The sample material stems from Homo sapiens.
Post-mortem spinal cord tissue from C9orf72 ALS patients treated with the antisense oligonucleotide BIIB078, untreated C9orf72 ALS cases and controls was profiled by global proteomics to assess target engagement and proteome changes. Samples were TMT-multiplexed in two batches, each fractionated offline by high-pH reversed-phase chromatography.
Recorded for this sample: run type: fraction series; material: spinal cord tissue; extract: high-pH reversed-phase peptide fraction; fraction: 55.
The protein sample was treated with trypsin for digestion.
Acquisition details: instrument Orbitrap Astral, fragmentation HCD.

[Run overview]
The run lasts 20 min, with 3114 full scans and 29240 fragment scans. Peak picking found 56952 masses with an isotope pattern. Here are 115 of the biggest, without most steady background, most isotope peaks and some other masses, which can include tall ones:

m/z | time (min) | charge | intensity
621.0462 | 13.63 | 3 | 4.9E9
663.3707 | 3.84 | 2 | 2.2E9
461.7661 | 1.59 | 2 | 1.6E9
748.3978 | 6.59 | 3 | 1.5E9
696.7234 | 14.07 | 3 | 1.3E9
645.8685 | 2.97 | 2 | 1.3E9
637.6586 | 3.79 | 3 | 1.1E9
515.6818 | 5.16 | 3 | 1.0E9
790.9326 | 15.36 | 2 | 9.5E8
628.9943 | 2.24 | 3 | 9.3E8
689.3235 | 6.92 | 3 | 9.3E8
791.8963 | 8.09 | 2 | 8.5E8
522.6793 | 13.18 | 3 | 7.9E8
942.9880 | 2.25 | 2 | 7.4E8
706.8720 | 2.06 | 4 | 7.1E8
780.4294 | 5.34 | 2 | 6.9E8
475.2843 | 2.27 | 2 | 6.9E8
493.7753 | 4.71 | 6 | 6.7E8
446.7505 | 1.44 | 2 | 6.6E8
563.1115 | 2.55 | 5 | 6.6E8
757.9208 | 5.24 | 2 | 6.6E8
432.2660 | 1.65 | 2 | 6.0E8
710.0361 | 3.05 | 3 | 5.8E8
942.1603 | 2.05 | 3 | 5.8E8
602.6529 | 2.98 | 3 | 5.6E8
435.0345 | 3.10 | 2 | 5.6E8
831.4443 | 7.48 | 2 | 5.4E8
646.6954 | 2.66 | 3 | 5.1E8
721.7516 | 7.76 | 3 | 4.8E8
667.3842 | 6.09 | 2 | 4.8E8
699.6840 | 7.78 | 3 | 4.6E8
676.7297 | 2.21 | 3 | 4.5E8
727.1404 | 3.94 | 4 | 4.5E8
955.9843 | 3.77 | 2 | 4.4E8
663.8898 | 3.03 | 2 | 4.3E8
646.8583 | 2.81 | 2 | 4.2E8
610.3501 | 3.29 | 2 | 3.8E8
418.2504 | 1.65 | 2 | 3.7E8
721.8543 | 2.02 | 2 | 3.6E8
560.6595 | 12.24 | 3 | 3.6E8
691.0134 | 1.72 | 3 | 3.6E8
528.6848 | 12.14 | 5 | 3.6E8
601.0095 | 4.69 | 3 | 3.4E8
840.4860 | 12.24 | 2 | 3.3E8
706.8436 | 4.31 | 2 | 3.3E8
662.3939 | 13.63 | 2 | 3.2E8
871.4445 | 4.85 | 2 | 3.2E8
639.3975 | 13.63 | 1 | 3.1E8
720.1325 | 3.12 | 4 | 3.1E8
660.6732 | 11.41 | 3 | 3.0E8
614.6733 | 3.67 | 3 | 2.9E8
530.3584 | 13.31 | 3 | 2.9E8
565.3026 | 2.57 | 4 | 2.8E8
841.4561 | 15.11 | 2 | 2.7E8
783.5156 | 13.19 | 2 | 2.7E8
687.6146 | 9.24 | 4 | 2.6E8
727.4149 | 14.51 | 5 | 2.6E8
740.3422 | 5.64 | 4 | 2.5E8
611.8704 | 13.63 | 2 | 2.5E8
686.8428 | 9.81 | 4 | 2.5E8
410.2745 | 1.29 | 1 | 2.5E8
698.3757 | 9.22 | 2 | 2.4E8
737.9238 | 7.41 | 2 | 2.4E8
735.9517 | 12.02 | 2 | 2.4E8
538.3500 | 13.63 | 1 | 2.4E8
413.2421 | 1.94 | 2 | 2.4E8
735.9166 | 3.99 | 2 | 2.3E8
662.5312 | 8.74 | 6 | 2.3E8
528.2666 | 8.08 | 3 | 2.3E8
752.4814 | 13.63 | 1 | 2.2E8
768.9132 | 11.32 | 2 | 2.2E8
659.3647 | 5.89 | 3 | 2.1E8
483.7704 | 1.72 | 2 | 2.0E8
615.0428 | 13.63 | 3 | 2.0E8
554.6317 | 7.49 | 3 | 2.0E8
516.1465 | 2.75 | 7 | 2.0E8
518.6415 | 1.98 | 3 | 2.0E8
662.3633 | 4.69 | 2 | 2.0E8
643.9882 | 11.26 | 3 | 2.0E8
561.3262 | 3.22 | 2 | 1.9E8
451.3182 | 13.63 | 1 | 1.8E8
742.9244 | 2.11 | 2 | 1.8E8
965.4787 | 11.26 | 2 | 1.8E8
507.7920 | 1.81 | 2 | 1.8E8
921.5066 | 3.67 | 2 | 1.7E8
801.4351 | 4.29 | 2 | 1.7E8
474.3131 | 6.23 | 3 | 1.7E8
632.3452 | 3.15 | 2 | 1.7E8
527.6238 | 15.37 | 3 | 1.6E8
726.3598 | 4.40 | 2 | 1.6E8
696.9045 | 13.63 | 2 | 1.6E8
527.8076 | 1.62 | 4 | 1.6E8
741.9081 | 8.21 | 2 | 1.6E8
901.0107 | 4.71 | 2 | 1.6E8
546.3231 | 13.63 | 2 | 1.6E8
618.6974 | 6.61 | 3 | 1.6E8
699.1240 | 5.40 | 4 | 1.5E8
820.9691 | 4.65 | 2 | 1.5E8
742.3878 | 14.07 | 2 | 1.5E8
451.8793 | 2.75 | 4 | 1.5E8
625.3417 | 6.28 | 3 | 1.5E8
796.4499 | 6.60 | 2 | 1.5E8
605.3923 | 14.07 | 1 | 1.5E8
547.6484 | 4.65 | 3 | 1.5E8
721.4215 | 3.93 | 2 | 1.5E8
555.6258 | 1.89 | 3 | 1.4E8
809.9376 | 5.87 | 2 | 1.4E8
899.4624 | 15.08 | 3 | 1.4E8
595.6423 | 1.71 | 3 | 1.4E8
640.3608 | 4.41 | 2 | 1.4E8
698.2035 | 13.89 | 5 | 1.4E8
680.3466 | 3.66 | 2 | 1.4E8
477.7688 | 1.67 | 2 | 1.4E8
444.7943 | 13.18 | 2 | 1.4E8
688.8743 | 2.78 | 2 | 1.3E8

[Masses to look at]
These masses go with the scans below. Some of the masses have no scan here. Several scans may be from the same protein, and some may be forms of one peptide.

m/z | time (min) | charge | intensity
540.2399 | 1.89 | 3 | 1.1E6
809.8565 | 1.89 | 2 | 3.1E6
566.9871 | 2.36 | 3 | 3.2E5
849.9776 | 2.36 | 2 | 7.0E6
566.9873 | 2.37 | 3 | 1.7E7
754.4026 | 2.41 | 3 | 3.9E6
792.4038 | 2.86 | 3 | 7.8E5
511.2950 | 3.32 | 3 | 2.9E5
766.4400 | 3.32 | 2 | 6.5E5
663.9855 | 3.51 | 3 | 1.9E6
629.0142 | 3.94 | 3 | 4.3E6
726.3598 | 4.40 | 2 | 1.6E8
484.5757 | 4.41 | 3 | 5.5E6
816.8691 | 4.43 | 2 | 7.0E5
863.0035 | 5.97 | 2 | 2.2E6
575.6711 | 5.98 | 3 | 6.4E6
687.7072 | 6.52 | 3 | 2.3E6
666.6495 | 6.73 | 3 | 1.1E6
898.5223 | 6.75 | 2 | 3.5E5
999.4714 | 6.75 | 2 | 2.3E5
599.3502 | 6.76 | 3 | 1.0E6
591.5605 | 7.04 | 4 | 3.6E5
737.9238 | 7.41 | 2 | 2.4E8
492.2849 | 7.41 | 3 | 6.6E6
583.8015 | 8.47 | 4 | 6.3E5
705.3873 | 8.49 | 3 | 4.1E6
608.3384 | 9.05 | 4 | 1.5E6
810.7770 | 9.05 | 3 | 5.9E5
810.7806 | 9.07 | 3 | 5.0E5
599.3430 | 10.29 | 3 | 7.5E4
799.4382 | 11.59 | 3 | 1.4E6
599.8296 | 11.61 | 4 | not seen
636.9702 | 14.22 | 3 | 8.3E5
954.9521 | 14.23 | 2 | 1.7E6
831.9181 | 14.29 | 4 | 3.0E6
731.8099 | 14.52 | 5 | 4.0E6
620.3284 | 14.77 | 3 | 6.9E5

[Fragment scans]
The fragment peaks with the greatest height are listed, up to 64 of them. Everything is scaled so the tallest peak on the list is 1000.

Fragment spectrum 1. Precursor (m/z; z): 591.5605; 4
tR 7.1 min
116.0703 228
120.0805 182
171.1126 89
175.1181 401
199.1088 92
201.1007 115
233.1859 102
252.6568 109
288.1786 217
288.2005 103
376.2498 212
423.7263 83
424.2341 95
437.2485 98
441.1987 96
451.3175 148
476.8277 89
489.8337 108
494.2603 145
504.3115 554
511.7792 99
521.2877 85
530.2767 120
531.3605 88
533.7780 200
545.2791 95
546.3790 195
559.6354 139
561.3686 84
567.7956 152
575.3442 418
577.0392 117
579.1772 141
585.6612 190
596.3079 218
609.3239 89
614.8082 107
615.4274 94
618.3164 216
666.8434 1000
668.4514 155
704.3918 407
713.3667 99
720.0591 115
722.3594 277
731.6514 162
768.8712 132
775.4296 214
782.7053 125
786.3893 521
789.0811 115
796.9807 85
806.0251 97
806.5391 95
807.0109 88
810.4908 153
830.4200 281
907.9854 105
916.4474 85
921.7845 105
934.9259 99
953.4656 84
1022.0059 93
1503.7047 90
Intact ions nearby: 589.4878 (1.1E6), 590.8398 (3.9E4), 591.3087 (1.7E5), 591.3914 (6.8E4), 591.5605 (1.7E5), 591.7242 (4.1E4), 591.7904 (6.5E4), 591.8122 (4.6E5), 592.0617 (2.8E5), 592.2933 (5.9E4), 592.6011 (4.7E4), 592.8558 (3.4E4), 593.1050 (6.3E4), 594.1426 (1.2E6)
Fragment matches: 666.84 -> y11^2, 504.31 -> b2, 786.39 -> y13-17^2, 575.34 -> b3, 704.39 -> b4, 175.12 -> y1, 830.42 -> y14^2, 722.36 -> y12-17^2, 618.32 -> y10^2, 775.43 -> b5, 376.25 -> b1, 120.08 -> immonium F, 567.80 -> y9^2, 494.26 -> y8^2, 530.28 -> y13^3, 907.99 -> b14-17^2, 288.20 -> y2, 199.11 -> int(PT), 609.32 -> y10-18^2, 171.11 -> int(PT-28)
Interpretation: [TMTpro]-AQAEAQQPTFDALRDELR (confidence 99%)
Protein: Plectin (PLEC, Q15149)

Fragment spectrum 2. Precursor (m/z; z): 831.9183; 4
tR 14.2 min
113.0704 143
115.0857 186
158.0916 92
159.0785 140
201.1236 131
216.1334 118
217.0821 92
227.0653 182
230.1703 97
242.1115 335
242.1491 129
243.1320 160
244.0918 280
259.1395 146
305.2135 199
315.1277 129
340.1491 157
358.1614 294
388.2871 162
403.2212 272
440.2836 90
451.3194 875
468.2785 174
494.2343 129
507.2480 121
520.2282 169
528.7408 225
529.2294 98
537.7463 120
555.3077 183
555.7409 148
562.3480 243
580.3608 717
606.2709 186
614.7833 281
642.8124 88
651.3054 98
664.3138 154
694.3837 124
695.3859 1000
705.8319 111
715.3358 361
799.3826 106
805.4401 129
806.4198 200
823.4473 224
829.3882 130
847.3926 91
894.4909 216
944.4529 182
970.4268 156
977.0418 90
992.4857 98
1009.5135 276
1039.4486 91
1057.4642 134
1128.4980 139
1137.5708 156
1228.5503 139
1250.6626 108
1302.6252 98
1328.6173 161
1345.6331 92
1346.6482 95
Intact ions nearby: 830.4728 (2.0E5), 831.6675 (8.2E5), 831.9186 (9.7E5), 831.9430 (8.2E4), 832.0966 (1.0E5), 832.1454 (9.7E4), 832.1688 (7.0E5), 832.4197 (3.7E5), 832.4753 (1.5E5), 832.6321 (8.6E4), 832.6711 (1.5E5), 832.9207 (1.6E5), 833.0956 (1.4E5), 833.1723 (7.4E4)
Fragment matches: 695.39 -> y3, 451.32 -> y1, 580.36 -> y2, 715.34 -> b3, 358.16 -> int(LED), 614.78 -> b8-17^2, 244.09 -> int(QD), 1009.51 -> y6, 403.22 -> y4-18^2, 562.35 -> y2-18, 528.74 -> b6-17^2, 823.45 -> y4, 894.49 -> y5, 806.42 -> y4-17, 305.21 -> tag ion, 555.31 -> b2, 468.28 -> b1, 243.13 -> int(LE), 340.15 -> int(LED-18), 1137.57 -> y7, 664.31 -> b9-17^2, 1228.55 -> b8-17, 201.12 -> int(TV), 805.44 -> y4-18, 242.15 -> int(LQ), 315.13 -> int(QDA), 1250.66 -> y8, 992.49 -> y6-17, 440.28 -> a1
Interpretation: [TMTpro]-YSC[Carbamidomethyl]DRSATVTRLEDLLQDAQDEK[TMTpro] picked at isotope +3 (confidence 75%); [TMTpro]-YSC[Carbamidomethyl]DRSATVTRLEDLLQ[Deamidated]DAQDEK[TMTpro] picked at isotope +2 (confidence 15%)
The 1 Da shift has two readings: isotope or deamidation.
Protein: Plectin (PLEC, Q15149)

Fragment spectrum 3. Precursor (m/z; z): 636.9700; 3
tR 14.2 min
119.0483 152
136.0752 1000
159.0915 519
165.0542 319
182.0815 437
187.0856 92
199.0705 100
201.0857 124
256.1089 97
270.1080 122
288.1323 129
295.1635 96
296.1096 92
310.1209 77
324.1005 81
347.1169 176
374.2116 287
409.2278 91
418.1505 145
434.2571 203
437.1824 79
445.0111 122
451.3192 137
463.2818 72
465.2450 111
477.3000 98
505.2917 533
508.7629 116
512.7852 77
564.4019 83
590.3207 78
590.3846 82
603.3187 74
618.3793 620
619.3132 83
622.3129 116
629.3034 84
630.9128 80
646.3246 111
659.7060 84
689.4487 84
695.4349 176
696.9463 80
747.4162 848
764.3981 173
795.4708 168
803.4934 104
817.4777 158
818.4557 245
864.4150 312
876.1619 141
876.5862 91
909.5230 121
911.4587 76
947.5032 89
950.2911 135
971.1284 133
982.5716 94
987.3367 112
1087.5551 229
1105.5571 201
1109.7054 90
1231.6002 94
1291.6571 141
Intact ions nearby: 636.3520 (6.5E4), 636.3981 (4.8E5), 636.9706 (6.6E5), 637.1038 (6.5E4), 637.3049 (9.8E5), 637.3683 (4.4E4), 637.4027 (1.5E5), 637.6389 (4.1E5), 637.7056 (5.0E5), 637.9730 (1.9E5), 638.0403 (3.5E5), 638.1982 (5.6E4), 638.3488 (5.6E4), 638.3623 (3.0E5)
Fragment matches: 136.08 -> immonium Y, 747.42 -> b4, 618.38 -> b3, 505.29 -> b2, 159.09 -> immonium W, 182.08 -> y1, 818.46 -> b5, 1087.56 -> b8-18, 434.26 -> b1, 1105.56 -> b8, 347.12 -> int(WC[Carbamidomethyl]), 418.15 -> int(AWC[Carbamidomethyl]), 1291.66 -> b9, 201.09 -> int(EA), 477.30 -> a2, 295.16 -> y2, 947.50 -> b6, 590.38 -> a3, 324.10 -> int(C[Carbamidomethyl]Y), 437.18 -> int(C[Carbamidomethyl]YL)
Interpretation: [TMTpro]-EALEAESAWC[Carbamidomethyl]YLY (confidence 99%)
Protein: Plectin (PLEC, Q15149)

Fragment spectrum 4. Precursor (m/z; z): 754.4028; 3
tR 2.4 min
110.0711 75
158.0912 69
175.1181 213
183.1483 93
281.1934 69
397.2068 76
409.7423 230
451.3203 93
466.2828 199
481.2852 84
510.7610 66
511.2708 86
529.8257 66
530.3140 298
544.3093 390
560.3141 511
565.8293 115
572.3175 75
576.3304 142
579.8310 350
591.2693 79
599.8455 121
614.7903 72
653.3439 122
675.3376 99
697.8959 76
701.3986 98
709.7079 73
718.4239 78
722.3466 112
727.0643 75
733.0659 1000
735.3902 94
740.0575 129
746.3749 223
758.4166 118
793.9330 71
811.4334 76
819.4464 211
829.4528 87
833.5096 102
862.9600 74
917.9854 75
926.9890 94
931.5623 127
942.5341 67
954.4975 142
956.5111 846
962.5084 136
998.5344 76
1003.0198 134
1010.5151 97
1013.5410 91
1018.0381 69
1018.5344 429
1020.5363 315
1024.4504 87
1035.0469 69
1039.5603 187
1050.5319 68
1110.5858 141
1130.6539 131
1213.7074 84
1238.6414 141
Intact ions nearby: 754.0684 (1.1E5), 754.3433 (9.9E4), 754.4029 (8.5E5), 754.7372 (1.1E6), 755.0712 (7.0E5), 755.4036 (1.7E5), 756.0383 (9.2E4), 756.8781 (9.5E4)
Fragment matches: 733.07 -> prec-64^3, 956.51 -> y9, 560.31 -> y5, 544.31 -> b6^2, 579.83 -> b7^2, 746.37 -> y7, 175.12 -> y1, 1110.59 -> y11-64, 1238.64 -> y12-64, 653.34 -> b8^2, 758.42 -> b10^2, 675.34 -> y6, 829.45 -> b4-17, 397.21 -> int(PLAD), 793.93 -> b11^2, 158.09 -> y1-17, 1035.05 -> b16-18^2, 942.53 -> b5-17
Interpretation: [TMTpro]-RQEQIQAM[Oxidation]PLADSQAVR (confidence 99%)
Protein: Plectin (PLEC, Q15149)

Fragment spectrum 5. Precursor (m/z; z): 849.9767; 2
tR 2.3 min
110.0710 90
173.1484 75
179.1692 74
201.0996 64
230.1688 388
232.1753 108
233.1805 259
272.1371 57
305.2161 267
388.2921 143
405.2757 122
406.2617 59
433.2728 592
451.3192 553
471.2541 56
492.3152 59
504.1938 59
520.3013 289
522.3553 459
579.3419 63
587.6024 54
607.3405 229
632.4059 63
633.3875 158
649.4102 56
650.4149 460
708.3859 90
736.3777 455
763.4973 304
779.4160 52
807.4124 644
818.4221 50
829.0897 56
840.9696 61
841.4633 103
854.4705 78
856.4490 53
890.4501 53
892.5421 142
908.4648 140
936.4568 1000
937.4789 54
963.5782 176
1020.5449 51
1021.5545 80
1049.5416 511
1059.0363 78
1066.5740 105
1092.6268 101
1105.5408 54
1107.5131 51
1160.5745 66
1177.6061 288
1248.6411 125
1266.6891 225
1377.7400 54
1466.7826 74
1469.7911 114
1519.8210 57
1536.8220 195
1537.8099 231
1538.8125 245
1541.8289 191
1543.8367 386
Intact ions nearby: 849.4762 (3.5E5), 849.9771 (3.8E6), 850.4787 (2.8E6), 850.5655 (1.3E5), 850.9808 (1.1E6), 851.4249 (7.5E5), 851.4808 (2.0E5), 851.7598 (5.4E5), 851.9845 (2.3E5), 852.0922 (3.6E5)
Fragment matches: 936.46 -> b6, 807.41 -> b5, 433.27 -> b1, 451.32 -> y1, 1049.54 -> b7, 650.41 -> y3, 522.36 -> y2, 736.38 -> b4, 763.50 -> y4, 520.30 -> b2, 1177.61 -> b8, 305.22 -> tag ion, 607.34 -> b3, 1266.69 -> y9, 963.58 -> y6, 633.39 -> y3-17, 892.54 -> y5, 908.46 -> a6, 1248.64 -> b9, 405.28 -> a1, 841.46 -> prec-17^2, 1092.63 -> y7, 708.39 -> a4, 1160.57 -> b8-17, 579.34 -> a3, 632.41 -> y3-18, 840.97 -> prec-18^2, 492.32 -> a2, 779.42 -> a5
Interpretation: [TMTpro]-QSSEAEIQAK[TMTpro] (confidence 99%)
Protein: Plectin (PLEC, Q15149)

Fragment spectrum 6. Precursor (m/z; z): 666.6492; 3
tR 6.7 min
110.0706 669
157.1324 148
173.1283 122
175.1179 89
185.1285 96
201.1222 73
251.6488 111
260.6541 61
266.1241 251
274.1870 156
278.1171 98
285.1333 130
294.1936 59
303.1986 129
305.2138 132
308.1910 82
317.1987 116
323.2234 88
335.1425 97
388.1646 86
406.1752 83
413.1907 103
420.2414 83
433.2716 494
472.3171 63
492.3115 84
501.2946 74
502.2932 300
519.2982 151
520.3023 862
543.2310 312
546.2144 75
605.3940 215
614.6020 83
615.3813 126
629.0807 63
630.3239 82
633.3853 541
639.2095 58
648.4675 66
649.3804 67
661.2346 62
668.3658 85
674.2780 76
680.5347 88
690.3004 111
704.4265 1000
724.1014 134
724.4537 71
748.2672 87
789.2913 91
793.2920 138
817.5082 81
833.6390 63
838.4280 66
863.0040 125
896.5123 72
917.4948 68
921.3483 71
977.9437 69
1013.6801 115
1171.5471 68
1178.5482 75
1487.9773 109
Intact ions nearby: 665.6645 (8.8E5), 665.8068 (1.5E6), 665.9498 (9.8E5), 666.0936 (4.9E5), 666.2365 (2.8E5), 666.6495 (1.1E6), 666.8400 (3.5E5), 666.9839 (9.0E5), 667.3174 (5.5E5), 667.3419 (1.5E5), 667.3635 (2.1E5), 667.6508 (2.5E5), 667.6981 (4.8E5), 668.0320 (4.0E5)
Fragment matches: 704.43 -> b4, 520.30 -> b2, 110.07 -> immonium H, 633.39 -> b3, 433.27 -> b1, 543.23 -> y4, 502.29 -> b2-18, 266.12 -> int(HQ), 605.39 -> a3, 157.13 -> int(IA-28), 305.21 -> tag ion, 285.13 -> int(FH), 615.38 -> b3-18, 173.13 -> int(SI-28), 690.30 -> y5, 413.19 -> int(FHQ), 278.12 -> y2, 185.13 -> int(IA), 388.16 -> y3-18, 492.31 -> a2, 406.18 -> y3, 817.51 -> b5, 674.28 -> y11-18^2, 546.21 -> int(C[Carbamidomethyl]TFH), 201.12 -> int(SI)
Interpretation: [TMTpro]-QSIAIDDC[Carbamidomethyl]TFHQC[Carbamidomethyl]V (confidence 99%)
Protein: AP-2 complex subunit mu (AP2M1, Q96CW1)

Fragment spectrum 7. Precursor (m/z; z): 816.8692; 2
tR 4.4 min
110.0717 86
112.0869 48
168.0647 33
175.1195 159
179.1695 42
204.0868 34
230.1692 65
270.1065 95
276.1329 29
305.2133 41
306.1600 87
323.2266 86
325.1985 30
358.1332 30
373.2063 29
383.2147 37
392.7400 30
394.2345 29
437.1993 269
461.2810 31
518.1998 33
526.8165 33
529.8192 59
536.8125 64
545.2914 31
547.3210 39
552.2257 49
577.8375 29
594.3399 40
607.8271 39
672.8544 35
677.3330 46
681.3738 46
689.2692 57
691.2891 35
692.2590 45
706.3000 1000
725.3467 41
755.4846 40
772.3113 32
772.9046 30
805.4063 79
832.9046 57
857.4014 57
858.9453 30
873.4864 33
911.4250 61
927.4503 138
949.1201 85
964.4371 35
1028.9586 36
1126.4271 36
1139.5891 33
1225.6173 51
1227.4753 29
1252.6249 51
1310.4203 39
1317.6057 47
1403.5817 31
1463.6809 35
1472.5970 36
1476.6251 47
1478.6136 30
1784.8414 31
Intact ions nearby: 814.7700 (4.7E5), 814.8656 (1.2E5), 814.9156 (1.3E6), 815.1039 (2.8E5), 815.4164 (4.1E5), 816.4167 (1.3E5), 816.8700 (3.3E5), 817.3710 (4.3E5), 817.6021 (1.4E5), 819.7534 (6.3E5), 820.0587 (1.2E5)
Fragment matches: 706.30 -> y6, 437.20 -> y3, 175.12 -> y1, 927.45 -> b6, 270.11 -> int(DPG), 306.16 -> y2, 689.27 -> y6-17, 552.23 -> y4, 112.09 -> immonium R-17, 681.37 -> b4, 305.21 -> tag ion, 594.34 -> b3, 1126.43 -> y10, 1227.48 -> y11
Interpretation: [TMTpro]-TTSSMDPGDMMR (confidence 99%)
Protein: MAP/microtubule affinity-regulating kinase 3 (MARK3, P27448)

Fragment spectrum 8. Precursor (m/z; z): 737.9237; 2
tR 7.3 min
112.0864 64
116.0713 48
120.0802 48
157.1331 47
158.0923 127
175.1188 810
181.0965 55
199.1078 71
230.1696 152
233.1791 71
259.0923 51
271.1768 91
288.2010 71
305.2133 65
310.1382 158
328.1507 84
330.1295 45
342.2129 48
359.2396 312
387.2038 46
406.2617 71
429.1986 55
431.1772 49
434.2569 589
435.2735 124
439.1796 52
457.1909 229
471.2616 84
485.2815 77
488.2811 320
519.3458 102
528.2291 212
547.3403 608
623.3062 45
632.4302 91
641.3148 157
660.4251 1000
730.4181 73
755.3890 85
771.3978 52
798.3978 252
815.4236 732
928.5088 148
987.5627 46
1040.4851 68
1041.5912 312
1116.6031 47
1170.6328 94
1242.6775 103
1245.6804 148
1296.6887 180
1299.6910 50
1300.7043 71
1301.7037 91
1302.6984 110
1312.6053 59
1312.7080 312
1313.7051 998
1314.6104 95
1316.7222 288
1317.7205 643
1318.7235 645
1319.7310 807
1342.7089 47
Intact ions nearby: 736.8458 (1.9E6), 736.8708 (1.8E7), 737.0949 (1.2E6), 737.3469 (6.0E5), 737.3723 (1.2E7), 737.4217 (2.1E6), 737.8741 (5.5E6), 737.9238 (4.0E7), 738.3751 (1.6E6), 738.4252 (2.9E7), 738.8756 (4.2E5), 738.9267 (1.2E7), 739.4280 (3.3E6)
Fragment matches: 660.43 -> b3, 175.12 -> y1, 815.42 -> y7, 547.34 -> b2, 434.26 -> b1, 488.28 -> y4, 1041.59 -> y9, 359.24 -> y3, 798.40 -> y7-17, 457.19 -> int(PTEE), 528.23 -> int(PTEEA), 310.14 -> int(PTE-18), 641.31 -> int(PTEEAL), 928.51 -> y8, 158.09 -> y1-17, 519.35 -> a2, 271.18 -> y2-17, 632.43 -> a3, 328.15 -> int(PTE), 288.20 -> y2, 199.11 -> int(PT), 406.26 -> a1, 305.21 -> tag ion, 112.09 -> immonium R-17, 181.10 -> int(PT-18), 259.09 -> int(EE), 431.18 -> int(TEEA), 342.21 -> y3-17, 1116.60 -> b7, 987.56 -> b6, 330.13 -> int(EEA)
Interpretation: [TMTpro]-ELIPTEEALR (confidence 99%)
Protein: Plectin (PLEC, Q15149)

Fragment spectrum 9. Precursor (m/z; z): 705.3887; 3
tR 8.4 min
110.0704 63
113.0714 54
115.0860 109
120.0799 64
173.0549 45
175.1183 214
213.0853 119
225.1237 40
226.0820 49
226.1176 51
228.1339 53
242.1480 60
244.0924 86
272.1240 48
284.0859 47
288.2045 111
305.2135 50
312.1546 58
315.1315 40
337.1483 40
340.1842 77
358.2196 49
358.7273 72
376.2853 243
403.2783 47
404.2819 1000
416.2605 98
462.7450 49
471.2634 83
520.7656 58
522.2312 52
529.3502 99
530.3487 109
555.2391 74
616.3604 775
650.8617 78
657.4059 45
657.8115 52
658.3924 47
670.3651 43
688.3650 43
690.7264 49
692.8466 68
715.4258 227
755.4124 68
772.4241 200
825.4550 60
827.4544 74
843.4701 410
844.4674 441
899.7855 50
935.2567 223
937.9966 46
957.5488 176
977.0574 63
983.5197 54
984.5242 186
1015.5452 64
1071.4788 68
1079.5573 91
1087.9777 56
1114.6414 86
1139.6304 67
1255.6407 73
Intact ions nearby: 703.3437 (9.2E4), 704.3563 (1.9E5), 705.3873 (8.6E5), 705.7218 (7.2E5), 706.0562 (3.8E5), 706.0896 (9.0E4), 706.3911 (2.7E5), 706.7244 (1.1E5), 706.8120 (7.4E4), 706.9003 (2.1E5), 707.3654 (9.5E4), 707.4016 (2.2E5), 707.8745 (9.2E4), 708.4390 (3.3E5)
Fragment matches: 404.28 -> b1, 616.36 -> b3, 844.47 -> b5, 843.47 -> y7, 376.29 -> a1, 715.43 -> b4, 175.12 -> y1, 772.42 -> y6, 213.09 -> int(PD), 288.20 -> y2, 529.35 -> y4, 416.26 -> y3, 244.09 -> int(NE), 827.45 -> b5-17, 755.41 -> y6-17, 242.15 -> int(LQ), 825.46 -> y7-18, 312.15 -> int(PDV), 305.21 -> tag ion, 226.08 -> int(NE-18), 272.12 -> int(DGV), 658.39 -> y5, 173.05 -> int(DG), 315.13 -> int(ANE)
Interpretation: [TMTpro]-VPDVQ[Deamidated]DGVRANELQLR (confidence 70%); [TMTpro]-VPDVQDGVRANELQLR picked at isotope +1 (confidence 15%); something else (confidence 15%)
The 1 Da shift has two readings: isotope or deamidation.
Protein: Plectin (PLEC, Q15149)

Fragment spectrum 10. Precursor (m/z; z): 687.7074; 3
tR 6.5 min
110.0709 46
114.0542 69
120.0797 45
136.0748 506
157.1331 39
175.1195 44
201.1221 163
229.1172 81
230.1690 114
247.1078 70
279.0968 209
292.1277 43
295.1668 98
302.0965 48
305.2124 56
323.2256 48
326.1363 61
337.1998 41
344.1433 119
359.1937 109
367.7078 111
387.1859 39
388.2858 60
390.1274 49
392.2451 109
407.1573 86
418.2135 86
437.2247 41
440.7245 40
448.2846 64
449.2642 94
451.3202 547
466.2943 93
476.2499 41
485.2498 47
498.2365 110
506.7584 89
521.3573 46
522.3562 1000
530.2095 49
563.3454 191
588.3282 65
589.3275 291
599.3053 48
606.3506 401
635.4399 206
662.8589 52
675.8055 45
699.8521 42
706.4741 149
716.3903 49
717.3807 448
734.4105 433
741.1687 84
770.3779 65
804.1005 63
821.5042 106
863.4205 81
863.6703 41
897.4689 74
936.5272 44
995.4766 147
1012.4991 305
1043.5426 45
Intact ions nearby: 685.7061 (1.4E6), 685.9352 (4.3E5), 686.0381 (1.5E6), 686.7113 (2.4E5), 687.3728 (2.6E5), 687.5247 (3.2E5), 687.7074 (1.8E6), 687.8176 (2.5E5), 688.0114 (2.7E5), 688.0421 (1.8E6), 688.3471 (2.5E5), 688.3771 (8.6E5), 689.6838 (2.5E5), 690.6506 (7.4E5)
Fragment matches: 522.36 -> y2, 451.32 -> y1, 136.07 -> immonium Y, 717.38 -> b4-17, 734.41 -> b4, 606.35 -> b3, 1012.50 -> b6, 589.33 -> b3-17, 279.10 -> int(YD), 635.44 -> y3, 201.12 -> int(DI-28), 706.47 -> y4, 995.48 -> b6-17, 344.14 -> int(DID), 367.71 -> b4^2, 498.24 -> b6-17^2, 392.25 -> b1, 359.19 -> b4-17^2, 821.50 -> y5, 295.17 -> b3-17^2, 449.26 -> b2, 506.76 -> b6^2, 407.16 -> int(QYD), 229.12 -> int(DI), 897.47 -> b5, 770.38 -> b11^2, 305.21 -> tag ion, 716.39 -> b4-18, 302.10 -> int(DDA), 936.53 -> y6, 292.13 -> int(QY), 440.72 -> b5-17^2
Interpretation: [TMTpro]-SGR[Deamidated]QYDIDDAIAK[TMTpro] (confidence 90%)
Protein: Plectin (PLEC, Q15149)

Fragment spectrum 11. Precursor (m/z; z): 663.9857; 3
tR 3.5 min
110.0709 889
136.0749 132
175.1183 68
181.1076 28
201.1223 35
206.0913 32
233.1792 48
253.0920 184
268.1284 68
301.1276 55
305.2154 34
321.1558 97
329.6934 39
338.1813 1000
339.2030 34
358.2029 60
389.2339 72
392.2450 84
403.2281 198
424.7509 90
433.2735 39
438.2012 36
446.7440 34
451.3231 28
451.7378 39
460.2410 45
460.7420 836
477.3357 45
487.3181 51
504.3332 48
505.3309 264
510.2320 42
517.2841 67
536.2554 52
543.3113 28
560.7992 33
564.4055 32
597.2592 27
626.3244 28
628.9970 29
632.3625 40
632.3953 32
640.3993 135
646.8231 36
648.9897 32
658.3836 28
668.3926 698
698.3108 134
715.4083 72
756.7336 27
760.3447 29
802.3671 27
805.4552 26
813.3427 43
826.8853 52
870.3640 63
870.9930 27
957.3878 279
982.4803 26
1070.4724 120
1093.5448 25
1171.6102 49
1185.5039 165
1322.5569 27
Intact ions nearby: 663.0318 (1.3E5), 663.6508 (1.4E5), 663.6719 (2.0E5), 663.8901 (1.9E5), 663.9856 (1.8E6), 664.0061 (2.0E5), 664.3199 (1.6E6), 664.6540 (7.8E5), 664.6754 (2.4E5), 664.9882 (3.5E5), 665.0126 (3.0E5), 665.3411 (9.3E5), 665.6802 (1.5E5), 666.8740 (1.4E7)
Fragment matches: 338.18 -> y2, 110.07 -> immonium H, 460.74 -> b5^2, 668.39 -> b3, 957.39 -> y9, 505.33 -> b2, 403.23 -> b4^2, 253.09 -> int(HD), 1185.50 -> y11, 640.40 -> a3, 698.31 -> y6, 136.07 -> immonium Y, 1070.47 -> y10, 321.16 -> y2-17, 392.25 -> b1, 175.12 -> y1, 517.28 -> b6^2, 870.36 -> y8, 301.13 -> int(YH), 826.89 -> b13^2, 487.32 -> b2-18, 477.34 -> a2, 813.34 -> y7, 510.23 -> y4, 451.74 -> b5-18^2, 646.82 -> b9^2, 201.12 -> int(IS), 305.22 -> tag ion, 560.80 -> b7^2, 1322.56 -> y12, 597.26 -> y5, 805.46 -> b4
Interpretation: [TMTpro]-SLYHDISGDTSGDYR (confidence 99%)
Protein: Annexin A11 (ANXA11, P50995)

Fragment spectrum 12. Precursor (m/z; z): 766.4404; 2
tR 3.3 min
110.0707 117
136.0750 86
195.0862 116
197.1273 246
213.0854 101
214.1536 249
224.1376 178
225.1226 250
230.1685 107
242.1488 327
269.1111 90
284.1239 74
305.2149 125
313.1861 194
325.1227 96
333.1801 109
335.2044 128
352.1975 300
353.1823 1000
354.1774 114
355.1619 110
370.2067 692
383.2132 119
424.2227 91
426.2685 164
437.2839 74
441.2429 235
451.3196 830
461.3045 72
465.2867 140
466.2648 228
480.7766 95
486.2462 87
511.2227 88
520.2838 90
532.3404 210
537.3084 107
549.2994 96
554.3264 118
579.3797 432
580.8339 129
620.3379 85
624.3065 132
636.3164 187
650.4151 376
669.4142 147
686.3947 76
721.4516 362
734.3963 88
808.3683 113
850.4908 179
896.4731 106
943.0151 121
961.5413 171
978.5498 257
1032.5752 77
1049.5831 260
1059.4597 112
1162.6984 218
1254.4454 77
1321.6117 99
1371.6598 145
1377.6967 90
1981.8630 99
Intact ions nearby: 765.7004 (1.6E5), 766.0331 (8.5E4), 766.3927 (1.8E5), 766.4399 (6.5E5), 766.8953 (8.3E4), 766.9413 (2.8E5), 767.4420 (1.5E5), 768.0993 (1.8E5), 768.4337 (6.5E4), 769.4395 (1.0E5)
Fragment matches: 353.18 -> b3-17, 451.32 -> y1, 370.21 -> b3, 579.38 -> y2, 650.42 -> y3, 721.45 -> y4, 242.15 -> b2, 352.20 -> b3-18, 1049.58 -> y7, 978.55 -> y6, 225.12 -> b2-17, 214.15 -> a2, 441.24 -> int(QLAQ), 466.26 -> b4-17, 313.19 -> int(QLA), 850.49 -> y5, 224.14 -> b2-18, 426.27 -> int(LQLA), 465.29 -> b4-18, 305.21 -> tag ion, 554.33 -> b5, 537.31 -> b5-17, 480.78 -> y6-18^2
Interpretation: QLQLAQEAAQK[TMTpro] (confidence 99%)
Protein: Plectin (PLEC, Q15149)

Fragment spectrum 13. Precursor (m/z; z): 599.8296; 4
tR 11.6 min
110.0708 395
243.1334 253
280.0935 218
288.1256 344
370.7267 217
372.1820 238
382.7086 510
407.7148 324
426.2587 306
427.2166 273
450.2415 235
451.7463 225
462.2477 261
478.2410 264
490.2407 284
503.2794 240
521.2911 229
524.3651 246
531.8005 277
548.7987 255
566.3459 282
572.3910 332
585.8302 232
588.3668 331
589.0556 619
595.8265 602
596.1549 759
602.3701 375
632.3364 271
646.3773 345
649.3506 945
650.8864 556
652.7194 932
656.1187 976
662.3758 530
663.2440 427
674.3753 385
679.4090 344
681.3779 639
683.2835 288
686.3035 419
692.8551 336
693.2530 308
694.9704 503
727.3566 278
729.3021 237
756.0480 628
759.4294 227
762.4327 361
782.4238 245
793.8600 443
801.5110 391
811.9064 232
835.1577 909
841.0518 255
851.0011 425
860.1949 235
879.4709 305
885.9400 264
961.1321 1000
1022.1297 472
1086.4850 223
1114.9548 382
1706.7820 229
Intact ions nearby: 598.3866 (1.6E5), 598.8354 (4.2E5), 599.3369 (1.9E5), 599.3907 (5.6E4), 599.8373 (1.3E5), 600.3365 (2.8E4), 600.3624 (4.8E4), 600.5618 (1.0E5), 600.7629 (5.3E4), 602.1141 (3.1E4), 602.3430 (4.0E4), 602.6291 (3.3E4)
Fragment matches: 649.35 -> b3, 681.38 -> y3, 382.71 -> y4-18^2, 674.38 -> y9^2, 762.43 -> b4, 879.47 -> y5, 566.35 -> y2, 782.42 -> y4, 503.28 -> b2-18, 521.29 -> b2
Interpretation: [TMTpro]-ESQISAEIELLPTN[Deamidated]DK[TMTpro] (confidence 99%)
Protein: AP-2 complex subunit mu (AP2M1, Q96CW1)

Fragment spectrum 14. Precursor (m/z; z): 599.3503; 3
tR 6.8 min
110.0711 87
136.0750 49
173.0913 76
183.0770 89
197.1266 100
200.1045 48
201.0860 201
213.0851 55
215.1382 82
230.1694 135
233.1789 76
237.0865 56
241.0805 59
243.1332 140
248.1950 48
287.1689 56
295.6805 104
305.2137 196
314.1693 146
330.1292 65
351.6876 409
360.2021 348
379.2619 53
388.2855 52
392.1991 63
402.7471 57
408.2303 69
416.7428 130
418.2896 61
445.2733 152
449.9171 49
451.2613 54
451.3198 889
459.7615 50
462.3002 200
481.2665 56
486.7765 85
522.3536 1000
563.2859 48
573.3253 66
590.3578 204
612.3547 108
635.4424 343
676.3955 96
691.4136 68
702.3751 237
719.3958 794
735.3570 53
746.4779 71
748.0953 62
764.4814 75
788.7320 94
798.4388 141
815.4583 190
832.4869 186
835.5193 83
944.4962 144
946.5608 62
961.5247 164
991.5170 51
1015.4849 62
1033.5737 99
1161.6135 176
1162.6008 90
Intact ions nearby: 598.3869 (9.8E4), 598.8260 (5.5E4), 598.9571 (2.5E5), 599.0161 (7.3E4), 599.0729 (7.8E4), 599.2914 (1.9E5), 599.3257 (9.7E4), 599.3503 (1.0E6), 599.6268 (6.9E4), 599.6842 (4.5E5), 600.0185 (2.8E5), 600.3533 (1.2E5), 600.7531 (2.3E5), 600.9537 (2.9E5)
Fragment matches: 522.35 -> y2, 451.32 -> y1, 719.40 -> b3, 351.69 -> b3-17^2, 360.20 -> b3^2, 635.44 -> y3, 702.38 -> b3-17, 590.36 -> b2, 201.09 -> int(EA), 462.30 -> b1, 305.21 -> tag ion, 815.46 -> b4-17, 832.49 -> b4, 1161.61 -> b7, 961.52 -> b5, 314.17 -> int(LEA), 944.50 -> b5-17, 243.13 -> int(EL), 416.74 -> b4^2, 295.68 -> b2^2, 183.08 -> int(EA-18), 835.52 -> y5, 215.14 -> int(EL-28), 173.09 -> int(EA-28), 764.48 -> y4, 746.48 -> y4-18, 408.23 -> b4-17^2, 691.41 -> a3, 573.33 -> b2-17, 330.13 -> int(EAE), 946.56 -> y6-18, 481.27 -> b5^2, 287.17 -> b2-17^2
Interpretation: [TMTpro]-R[Deamidated]QELEAELAK[TMTpro] (confidence 90%)
Protein: Plectin (PLEC, Q15149)

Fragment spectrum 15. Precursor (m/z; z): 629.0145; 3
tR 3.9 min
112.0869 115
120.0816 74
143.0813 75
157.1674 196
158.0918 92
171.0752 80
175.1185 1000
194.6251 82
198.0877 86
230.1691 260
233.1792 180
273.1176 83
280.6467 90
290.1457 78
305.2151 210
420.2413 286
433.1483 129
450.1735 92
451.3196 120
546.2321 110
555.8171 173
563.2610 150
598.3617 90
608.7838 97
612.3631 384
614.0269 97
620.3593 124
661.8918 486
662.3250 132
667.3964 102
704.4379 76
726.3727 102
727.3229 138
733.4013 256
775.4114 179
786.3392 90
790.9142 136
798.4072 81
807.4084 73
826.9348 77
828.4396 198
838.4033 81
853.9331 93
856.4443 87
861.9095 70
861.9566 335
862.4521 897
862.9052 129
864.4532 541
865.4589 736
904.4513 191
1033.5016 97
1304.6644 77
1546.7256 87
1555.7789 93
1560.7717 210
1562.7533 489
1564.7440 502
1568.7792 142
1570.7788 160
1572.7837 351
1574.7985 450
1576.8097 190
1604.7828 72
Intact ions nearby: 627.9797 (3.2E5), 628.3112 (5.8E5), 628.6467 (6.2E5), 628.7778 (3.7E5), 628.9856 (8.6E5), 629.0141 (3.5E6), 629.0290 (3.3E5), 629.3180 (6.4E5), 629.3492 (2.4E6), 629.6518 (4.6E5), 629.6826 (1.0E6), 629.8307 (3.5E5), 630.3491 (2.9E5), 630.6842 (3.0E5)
Fragment matches: 175.12 -> y1, 661.89 -> b6^2, 612.36 -> b5^2, 420.24 -> b1, 733.40 -> y9^2, 305.22 -> tag ion, 904.45 -> y7, 775.41 -> y6, 555.82 -> b4^2, 563.26 -> y4, 662.33 -> y5, 433.15 -> y3-17, 112.09 -> immonium R-17, 546.23 -> y4-17, 1033.50 -> y8, 158.09 -> y1-17, 450.17 -> y3, 273.12 -> y2-17, 290.15 -> y2
Interpretation: [TMTpro]-DK[TMTpro]EEIVIC[Carbamidomethyl]DR (confidence 99%)
Protein: Ubiquilin-4 (UBQLN4, Q9NRR5)

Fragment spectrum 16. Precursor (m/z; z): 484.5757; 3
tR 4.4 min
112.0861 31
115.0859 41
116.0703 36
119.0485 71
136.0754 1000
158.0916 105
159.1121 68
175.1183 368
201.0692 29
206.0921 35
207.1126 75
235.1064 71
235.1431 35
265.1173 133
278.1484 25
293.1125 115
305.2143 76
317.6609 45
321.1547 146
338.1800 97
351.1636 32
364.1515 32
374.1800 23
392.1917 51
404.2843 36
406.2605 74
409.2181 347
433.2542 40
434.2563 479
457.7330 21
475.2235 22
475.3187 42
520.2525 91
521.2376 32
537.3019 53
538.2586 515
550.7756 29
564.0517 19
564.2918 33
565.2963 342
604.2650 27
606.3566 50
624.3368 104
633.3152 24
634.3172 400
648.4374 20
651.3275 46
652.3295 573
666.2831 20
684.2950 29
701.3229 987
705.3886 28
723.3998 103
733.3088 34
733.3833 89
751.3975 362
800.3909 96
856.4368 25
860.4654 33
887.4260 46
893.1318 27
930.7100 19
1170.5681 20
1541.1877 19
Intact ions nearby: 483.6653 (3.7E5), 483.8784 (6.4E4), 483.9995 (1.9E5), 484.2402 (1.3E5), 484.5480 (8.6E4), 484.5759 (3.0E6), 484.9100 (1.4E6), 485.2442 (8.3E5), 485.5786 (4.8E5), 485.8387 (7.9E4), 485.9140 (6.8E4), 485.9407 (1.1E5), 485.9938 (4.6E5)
Fragment matches: 136.08 -> immonium Y, 701.32 -> y5, 652.33 -> b3, 538.26 -> y4, 434.26 -> b1, 634.32 -> b3-18, 175.12 -> y1, 751.40 -> b4, 409.22 -> y3, 565.30 -> b2, 321.15 -> y2-17, 265.12 -> int(YE-28), 293.11 -> int(YE), 158.09 -> y1-17, 624.34 -> a3, 723.40 -> a4, 338.18 -> y2, 800.39 -> y6, 520.25 -> y4-18, 733.38 -> b4-18, 305.21 -> tag ion, 207.11 -> int(AY-28), 406.26 -> a1, 235.11 -> int(AY), 537.30 -> a2, 392.19 -> y3-17, 887.43 -> y7, 521.24 -> y4-17, 351.16 -> y5^2, 364.15 -> int(YEA), 112.09 -> immonium R-17, 684.30 -> y5-17
Interpretation: [TMTpro]-EMSVYEAYR (confidence 99%)
Protein: Plectin (PLEC, Q15149)

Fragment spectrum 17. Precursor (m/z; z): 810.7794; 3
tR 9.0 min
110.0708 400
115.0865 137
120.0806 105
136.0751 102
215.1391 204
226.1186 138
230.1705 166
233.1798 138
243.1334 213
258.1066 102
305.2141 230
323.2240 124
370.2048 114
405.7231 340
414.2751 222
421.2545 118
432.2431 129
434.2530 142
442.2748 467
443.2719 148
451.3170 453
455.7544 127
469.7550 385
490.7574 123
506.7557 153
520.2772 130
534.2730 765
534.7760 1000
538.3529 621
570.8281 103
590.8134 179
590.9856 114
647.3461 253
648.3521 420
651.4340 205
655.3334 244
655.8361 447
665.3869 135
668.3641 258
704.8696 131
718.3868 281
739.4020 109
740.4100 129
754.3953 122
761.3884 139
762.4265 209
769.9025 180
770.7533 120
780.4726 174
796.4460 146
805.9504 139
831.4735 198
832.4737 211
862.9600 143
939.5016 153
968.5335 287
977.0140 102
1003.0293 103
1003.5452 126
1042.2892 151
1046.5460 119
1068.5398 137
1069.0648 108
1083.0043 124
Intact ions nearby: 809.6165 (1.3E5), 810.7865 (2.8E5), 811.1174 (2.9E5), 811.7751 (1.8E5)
Fragment matches: 534.78 -> b7^2 13C, 534.27 -> b7^2, 538.35 -> y2, 442.27 -> b1, 451.32 -> y1, 110.07 -> immonium H, 469.76 -> b6^2, 405.72 -> b5^2, 668.36 -> b3, 655.33 -> b9^2, 305.21 -> tag ion, 414.28 -> a1, 651.43 -> y3, 590.81 -> b8^2, 780.47 -> y4, 704.87 -> b10^2, 370.20 -> b4^2, 739.40 -> b4
Interpretation: [TMTpro]-HPEAAQEIEVELELSK[TMTpro] (confidence 99%)
Protein: KIF-binding protein (KIFBP, Q96EK5)

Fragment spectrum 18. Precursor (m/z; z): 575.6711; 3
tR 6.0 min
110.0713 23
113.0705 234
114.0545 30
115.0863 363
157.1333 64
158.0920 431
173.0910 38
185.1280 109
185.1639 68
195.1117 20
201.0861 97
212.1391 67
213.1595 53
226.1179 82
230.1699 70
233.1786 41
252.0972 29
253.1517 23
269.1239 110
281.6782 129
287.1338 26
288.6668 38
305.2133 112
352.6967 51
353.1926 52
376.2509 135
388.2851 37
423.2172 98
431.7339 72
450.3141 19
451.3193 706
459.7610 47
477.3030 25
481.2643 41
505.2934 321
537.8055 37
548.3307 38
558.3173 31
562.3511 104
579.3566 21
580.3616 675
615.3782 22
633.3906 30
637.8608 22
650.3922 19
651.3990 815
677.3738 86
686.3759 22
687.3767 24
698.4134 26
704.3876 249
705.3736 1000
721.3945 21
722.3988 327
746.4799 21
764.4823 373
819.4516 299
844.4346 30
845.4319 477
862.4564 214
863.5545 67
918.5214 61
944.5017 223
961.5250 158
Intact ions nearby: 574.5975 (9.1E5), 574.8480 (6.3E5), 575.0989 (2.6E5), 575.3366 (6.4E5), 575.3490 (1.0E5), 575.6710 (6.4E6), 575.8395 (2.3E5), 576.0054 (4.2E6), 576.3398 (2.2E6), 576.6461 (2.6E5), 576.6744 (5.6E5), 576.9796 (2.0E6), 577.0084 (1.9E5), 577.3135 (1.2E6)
Fragment matches: 705.37 -> b4, 651.40 -> y3, 451.32 -> y1, 580.36 -> y2, 845.43 -> b5-17, 764.48 -> y4, 505.29 -> b2, 944.50 -> b6-17, 862.46 -> b5, 961.53 -> b6, 376.25 -> b1, 281.68 -> y2-18^2, 305.21 -> tag ion, 269.12 -> int(ER[Deamidated]-18), 185.13 -> int(LA), 562.35 -> y2-18, 423.22 -> b5-17^2, 201.09 -> int(EA), 677.37 -> a4, 431.73 -> b5^2, 185.16 -> int(VL-28), 863.55 -> y5, 157.13 -> int(LA-28), 213.16 -> int(VL), 481.26 -> b6^2, 173.09 -> int(EA-28), 548.33 -> a3, 537.81 -> b7^2, 558.32 -> b3-18, 633.39 -> y3-18, 287.13 -> int(ER[Deamidated]), 477.30 -> a2
Interpretation: [TMTpro]-AEAER[Deamidated]VLAEK[TMTpro] (confidence 90%)
Protein: Plectin (PLEC, Q15149)

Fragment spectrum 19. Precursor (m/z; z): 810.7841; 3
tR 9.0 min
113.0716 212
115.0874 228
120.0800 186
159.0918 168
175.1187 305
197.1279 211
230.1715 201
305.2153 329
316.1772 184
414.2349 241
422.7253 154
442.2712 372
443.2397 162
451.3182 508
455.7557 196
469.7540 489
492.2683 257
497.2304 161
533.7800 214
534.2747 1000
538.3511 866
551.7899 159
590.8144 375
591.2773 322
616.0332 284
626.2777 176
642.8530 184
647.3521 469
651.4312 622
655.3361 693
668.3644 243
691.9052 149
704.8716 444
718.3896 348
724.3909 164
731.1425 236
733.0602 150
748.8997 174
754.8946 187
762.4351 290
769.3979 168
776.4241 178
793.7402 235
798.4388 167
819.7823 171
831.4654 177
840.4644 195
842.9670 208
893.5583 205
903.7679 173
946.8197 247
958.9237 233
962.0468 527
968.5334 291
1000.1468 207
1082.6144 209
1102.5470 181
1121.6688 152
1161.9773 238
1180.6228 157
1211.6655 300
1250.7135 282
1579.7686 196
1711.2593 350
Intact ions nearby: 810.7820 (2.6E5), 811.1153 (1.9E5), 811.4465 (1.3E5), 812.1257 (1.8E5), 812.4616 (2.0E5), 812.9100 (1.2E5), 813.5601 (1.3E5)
The same precursor as scan 17 and at about the same time. Shared peaks include scan 17's b6^2, b7^2, b8^2, b9^2, b10^2, y1, y2 and y3.
Fragment matches: 534.27 -> b7^2, 538.35 -> y2, 655.34 -> b9^2, 651.43 -> y3, 451.32 -> y1, 469.75 -> b6^2, 704.87 -> b10^2, 590.81 -> b8^2, 442.27 -> b1, 305.22 -> tag ion, 1250.71 -> y8, 668.36 -> b3, 893.56 -> y5, 626.28 -> int(PEAAQE), 769.40 -> b11^2, 497.23 -> int(PEAAQ), 1180.62 -> b8, 1121.67 -> y7
Interpretation: [TMTpro]-HPEAAQEIEVELELSK[TMTpro] (confidence 99%)
Protein: KIF-binding protein (KIFBP, Q96EK5)

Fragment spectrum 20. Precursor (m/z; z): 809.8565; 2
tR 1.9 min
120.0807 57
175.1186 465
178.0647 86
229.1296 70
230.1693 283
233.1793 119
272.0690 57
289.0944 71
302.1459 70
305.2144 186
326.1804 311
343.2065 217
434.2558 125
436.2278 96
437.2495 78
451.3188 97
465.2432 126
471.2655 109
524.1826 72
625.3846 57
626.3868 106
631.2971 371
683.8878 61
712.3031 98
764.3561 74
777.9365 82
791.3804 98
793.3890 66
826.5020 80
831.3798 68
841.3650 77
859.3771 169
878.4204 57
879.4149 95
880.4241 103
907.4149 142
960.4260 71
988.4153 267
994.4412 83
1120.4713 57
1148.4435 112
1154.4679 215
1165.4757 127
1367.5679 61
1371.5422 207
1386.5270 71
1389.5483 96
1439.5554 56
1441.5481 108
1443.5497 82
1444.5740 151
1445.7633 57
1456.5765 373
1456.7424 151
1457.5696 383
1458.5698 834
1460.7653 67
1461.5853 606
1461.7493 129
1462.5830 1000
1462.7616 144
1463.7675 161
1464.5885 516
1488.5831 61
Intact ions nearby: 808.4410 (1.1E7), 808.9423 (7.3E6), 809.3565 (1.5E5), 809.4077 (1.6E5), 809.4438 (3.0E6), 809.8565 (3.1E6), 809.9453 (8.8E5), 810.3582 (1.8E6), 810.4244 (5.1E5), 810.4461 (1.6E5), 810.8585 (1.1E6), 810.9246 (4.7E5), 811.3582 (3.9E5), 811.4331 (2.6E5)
Fragment matches: 175.12 -> y1, 631.30 -> y5, 326.18 -> y3-17, 988.42 -> b5, 343.21 -> y3, 1154.47 -> y9, 305.21 -> tag ion, 859.38 -> b4, 907.41 -> y7, 465.24 -> b1, 1148.44 -> b6, 471.27 -> y4, 712.30 -> b3, 994.44 -> y8, 437.25 -> a1, 841.37 -> b4-18, 524.18 -> int(C[Carbamidomethyl]SFE), 960.43 -> a5, 229.13 -> y2-17, 831.38 -> a4, 120.08 -> immonium F
Interpretation: [TMTpro]-C[Carbamidomethyl]C[Carbamidomethyl]SFEC[Carbamidomethyl]QPAR (confidence 99%)
Protein: Collagen alpha-1(VI) chain (COL6A1, P12109)

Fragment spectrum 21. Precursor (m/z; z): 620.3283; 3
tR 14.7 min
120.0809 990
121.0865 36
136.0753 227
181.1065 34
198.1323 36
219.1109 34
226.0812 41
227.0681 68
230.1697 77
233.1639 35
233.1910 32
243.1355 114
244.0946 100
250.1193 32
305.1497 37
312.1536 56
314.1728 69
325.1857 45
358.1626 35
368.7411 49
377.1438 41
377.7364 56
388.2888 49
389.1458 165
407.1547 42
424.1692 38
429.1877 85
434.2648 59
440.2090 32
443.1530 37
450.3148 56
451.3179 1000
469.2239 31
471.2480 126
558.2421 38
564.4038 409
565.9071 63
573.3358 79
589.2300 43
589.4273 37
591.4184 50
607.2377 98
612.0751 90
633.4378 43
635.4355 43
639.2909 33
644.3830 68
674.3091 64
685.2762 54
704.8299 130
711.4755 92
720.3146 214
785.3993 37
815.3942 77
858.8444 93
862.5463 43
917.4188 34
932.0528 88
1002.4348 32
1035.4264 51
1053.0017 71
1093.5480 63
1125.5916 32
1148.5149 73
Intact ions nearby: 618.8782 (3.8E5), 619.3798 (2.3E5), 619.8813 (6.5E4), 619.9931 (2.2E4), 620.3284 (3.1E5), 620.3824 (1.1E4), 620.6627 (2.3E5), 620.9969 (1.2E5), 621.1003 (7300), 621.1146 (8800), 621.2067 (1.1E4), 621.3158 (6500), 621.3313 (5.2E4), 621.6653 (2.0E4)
Fragment matches: 451.32 -> y1, 120.08 -> immonium F, 564.40 -> y2, 136.08 -> immonium Y, 720.31 -> b6, 389.15 -> b3-18, 471.25 -> int(LLED), 243.14 -> int(EL), 244.09 -> b2, 607.24 -> b5, 711.48 -> y3, 815.39 -> b7-18, 1148.51 -> b10, 314.17 -> int(AEL), 227.07 -> b2-17, 589.23 -> b5-18, 407.15 -> b3, 226.08 -> b2-18, 358.16 -> int(LED), 219.11 -> int(AF)
Interpretation: ENYAELLEDAFLK[TMTpro] (confidence 99%)
Protein: Collagen alpha-1(VI) chain (COL6A1, P12109)

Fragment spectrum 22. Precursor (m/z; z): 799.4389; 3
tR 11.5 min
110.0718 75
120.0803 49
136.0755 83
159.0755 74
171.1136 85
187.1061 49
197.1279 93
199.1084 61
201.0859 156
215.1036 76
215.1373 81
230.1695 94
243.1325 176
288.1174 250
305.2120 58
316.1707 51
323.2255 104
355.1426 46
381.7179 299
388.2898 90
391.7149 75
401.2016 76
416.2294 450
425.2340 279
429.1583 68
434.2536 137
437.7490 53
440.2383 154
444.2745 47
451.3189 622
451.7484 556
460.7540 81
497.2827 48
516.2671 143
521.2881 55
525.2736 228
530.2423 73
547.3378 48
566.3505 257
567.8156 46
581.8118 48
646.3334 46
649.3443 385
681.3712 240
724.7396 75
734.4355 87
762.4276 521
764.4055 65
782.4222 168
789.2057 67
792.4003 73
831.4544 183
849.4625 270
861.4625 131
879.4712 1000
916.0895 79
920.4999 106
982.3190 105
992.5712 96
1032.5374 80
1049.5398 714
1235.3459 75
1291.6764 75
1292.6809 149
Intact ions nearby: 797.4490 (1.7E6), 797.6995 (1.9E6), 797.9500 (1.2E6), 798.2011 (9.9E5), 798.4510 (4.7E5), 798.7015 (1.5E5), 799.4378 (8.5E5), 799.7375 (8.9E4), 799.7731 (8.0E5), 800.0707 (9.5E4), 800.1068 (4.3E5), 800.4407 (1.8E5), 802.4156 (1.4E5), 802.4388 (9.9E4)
Same neutral mass as scan 13, in a different charge state and at about the same time. Recurring here: scan 13's b2, b3, b4, y2, y3, y4 and y5.
Fragment matches: 879.47 -> y5, 1049.54 -> b7, 451.32 -> y1, 762.43 -> b4, 649.34 -> b3, 849.46 -> b5, 566.35 -> y2, 288.12 -> int(SAE), 681.37 -> y3, 831.45 -> b5-18, 243.13 -> int(EI), 782.42 -> y4, 201.09 -> int(AE), 440.24 -> y5^2, 434.25 -> b1, 861.46 -> y5-18, 920.50 -> b6, 992.57 -> y6, 734.44 -> a4, 171.11 -> int(PT-28), 215.14 -> int(EI-28), 401.20 -> int(ISAE), 1291.68 -> b9, 391.71 -> y4^2, 159.08 -> int(SA), 429.16 -> int(PTN[Deamidated]D), 764.41 -> y4-18, 199.11 -> int(PT), 305.21 -> tag ion, 521.29 -> b2
Interpretation: [TMTpro]-ESQISAEIELLPTN[Deamidated]DK[TMTpro] (confidence 99%)
Protein: AP-2 complex subunit mu (AP2M1, Q96CW1)

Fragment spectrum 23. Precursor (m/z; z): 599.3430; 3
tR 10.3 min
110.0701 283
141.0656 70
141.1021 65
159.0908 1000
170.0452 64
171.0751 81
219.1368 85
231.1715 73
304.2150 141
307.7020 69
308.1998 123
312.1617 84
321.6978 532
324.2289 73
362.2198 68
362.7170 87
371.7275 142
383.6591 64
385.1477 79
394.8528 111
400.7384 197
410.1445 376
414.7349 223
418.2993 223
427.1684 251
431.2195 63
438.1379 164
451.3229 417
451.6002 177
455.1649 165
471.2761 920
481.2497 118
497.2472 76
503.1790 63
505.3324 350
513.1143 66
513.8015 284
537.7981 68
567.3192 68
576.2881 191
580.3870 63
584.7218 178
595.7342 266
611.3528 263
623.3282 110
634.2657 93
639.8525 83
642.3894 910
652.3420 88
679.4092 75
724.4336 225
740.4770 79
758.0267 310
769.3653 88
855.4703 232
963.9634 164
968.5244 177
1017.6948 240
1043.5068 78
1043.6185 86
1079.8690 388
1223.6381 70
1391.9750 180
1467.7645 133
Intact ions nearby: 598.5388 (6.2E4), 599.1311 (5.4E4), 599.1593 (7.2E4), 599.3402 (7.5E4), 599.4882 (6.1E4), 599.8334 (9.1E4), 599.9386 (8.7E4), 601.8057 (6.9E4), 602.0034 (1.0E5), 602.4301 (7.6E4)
Fragment matches: 159.09 -> immonium W, 471.28 -> b5^2, 642.39 -> b3, 321.70 -> b3^2, 451.32 -> y1, 505.33 -> b2, 110.07 -> immonium H, 611.35 -> y2, 855.47 -> y4, 724.43 -> y3, 418.30 -> b1, 414.73 -> b4^2, 362.72 -> y3^2
Interpretation: [TMTpro]-LSHWLMLC[Carbamidomethyl]K[TMTpro] (confidence 99%)
Protein: HEAT repeat-containing protein 5B (HEATR5B, Q9P2D3)

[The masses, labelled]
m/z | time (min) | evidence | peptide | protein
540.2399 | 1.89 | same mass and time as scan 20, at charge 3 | [TMTpro]-C[Carbamidomethyl]C[Carbamidomethyl]SFEC[Carbamidomethyl]QPAR | COL6A1
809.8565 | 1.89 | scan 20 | [TMTpro]-C[Carbamidomethyl]C[Carbamidomethyl]SFEC[Carbamidomethyl]QPAR | COL6A1
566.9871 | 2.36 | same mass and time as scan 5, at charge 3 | [TMTpro]-QSSEAEIQAK[TMTpro] | PLEC
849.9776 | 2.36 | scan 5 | [TMTpro]-QSSEAEIQAK[TMTpro] | PLEC
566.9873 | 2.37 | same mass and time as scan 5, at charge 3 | [TMTpro]-QSSEAEIQAK[TMTpro] | PLEC
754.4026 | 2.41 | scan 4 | [TMTpro]-RQEQIQAM[Oxidation]PLADSQAVR | PLEC
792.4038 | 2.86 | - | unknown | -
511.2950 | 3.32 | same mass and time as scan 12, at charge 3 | QLQLAQEAAQK[TMTpro] | PLEC
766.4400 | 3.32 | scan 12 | QLQLAQEAAQK[TMTpro] | PLEC
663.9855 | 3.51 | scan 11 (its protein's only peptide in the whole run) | [TMTpro]-SLYHDISGDTSGDYR | ANXA11 (rests on one peptide)
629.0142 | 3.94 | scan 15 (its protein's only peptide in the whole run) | [TMTpro]-DK[TMTpro]EEIVIC[Carbamidomethyl]DR | UBQLN4 (rests on one peptide)
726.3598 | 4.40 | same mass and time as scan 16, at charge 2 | [TMTpro]-EMSVYEAYR | PLEC
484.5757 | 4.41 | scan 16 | [TMTpro]-EMSVYEAYR | PLEC
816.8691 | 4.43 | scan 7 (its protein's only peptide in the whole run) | [TMTpro]-TTSSMDPGDMMR | MARK3 (rests on one peptide)
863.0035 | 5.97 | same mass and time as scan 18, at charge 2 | [TMTpro]-AEAER[Deamidated]VLAEK[TMTpro] | PLEC
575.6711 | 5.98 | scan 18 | [TMTpro]-AEAER[Deamidated]VLAEK[TMTpro] | PLEC
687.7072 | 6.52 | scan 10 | [TMTpro]-SGR[Deamidated]QYDIDDAIAK[TMTpro] | PLEC
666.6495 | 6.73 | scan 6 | [TMTpro]-QSIAIDDC[Carbamidomethyl]TFHQC[Carbamidomethyl]V | AP2M1
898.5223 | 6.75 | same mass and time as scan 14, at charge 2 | [TMTpro]-R[Deamidated]QELEAELAK[TMTpro] | PLEC
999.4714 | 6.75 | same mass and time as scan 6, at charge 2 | [TMTpro]-QSIAIDDC[Carbamidomethyl]TFHQC[Carbamidomethyl]V | AP2M1
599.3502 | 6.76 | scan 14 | [TMTpro]-R[Deamidated]QELEAELAK[TMTpro] | PLEC
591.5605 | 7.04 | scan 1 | [TMTpro]-AQAEAQQPTFDALRDELR | PLEC
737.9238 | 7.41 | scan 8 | [TMTpro]-ELIPTEEALR | PLEC
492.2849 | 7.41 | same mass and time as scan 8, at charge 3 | [TMTpro]-ELIPTEEALR | PLEC
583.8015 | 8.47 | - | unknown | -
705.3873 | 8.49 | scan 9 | [TMTpro]-VPDVQ[Deamidated]DGVRANELQLR (uncertain) | PLEC
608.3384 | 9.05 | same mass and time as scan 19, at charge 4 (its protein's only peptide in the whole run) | [TMTpro]-HPEAAQEIEVELELSK[TMTpro] | KIFBP (rests on one peptide)
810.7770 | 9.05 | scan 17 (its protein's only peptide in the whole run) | [TMTpro]-HPEAAQEIEVELELSK[TMTpro] | KIFBP (rests on one peptide)
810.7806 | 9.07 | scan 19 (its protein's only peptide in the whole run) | [TMTpro]-HPEAAQEIEVELELSK[TMTpro] | KIFBP (rests on one peptide)
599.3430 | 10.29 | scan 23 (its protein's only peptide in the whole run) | [TMTpro]-LSHWLMLC[Carbamidomethyl]K[TMTpro] | HEATR5B (rests on one peptide)
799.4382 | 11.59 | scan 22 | [TMTpro]-ESQISAEIELLPTN[Deamidated]DK[TMTpro] | AP2M1
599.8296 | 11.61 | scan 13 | [TMTpro]-ESQISAEIELLPTN[Deamidated]DK[TMTpro] | AP2M1
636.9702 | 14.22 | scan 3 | [TMTpro]-EALEAESAWC[Carbamidomethyl]YLY | PLEC
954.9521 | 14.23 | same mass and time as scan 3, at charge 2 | [TMTpro]-EALEAESAWC[Carbamidomethyl]YLY | PLEC
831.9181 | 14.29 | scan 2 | [TMTpro]-YSC[Carbamidomethyl]DRSATVTRLEDLLQDAQDEK[TMTpro] picked at isotope +3 (uncertain) | PLEC
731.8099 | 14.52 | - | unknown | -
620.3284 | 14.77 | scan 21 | ENYAELLEDAFLK[TMTpro] | COL6A1

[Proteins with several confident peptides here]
- Scans 1, 2, 3, 4, 5, 8, 9, 10, 12, 14, 16 and 18: 12 peptides of Plectin (PLEC, Q15149). These scans cover residues 402-417, 886-908, 1274-1291, 1366-1382, 1564-1573, 1887-1896, 1966-1975, 2172-2182, 3812-3824, 3926-3935, 4288-4296 and 4336-4348 of its 4684 residues.
- Scans 6, 13 and 22: 2 peptides of AP-2 complex subunit mu (AP2M1, Q96CW1). These scans cover residues 239-252 and 363-378 of its 435 residues.
- Scans 20 and 21: 2 peptides of Collagen alpha-1(VI) chain (COL6A1, P12109). These scans cover residues 247-256 and 791-803 of its 1028 residues.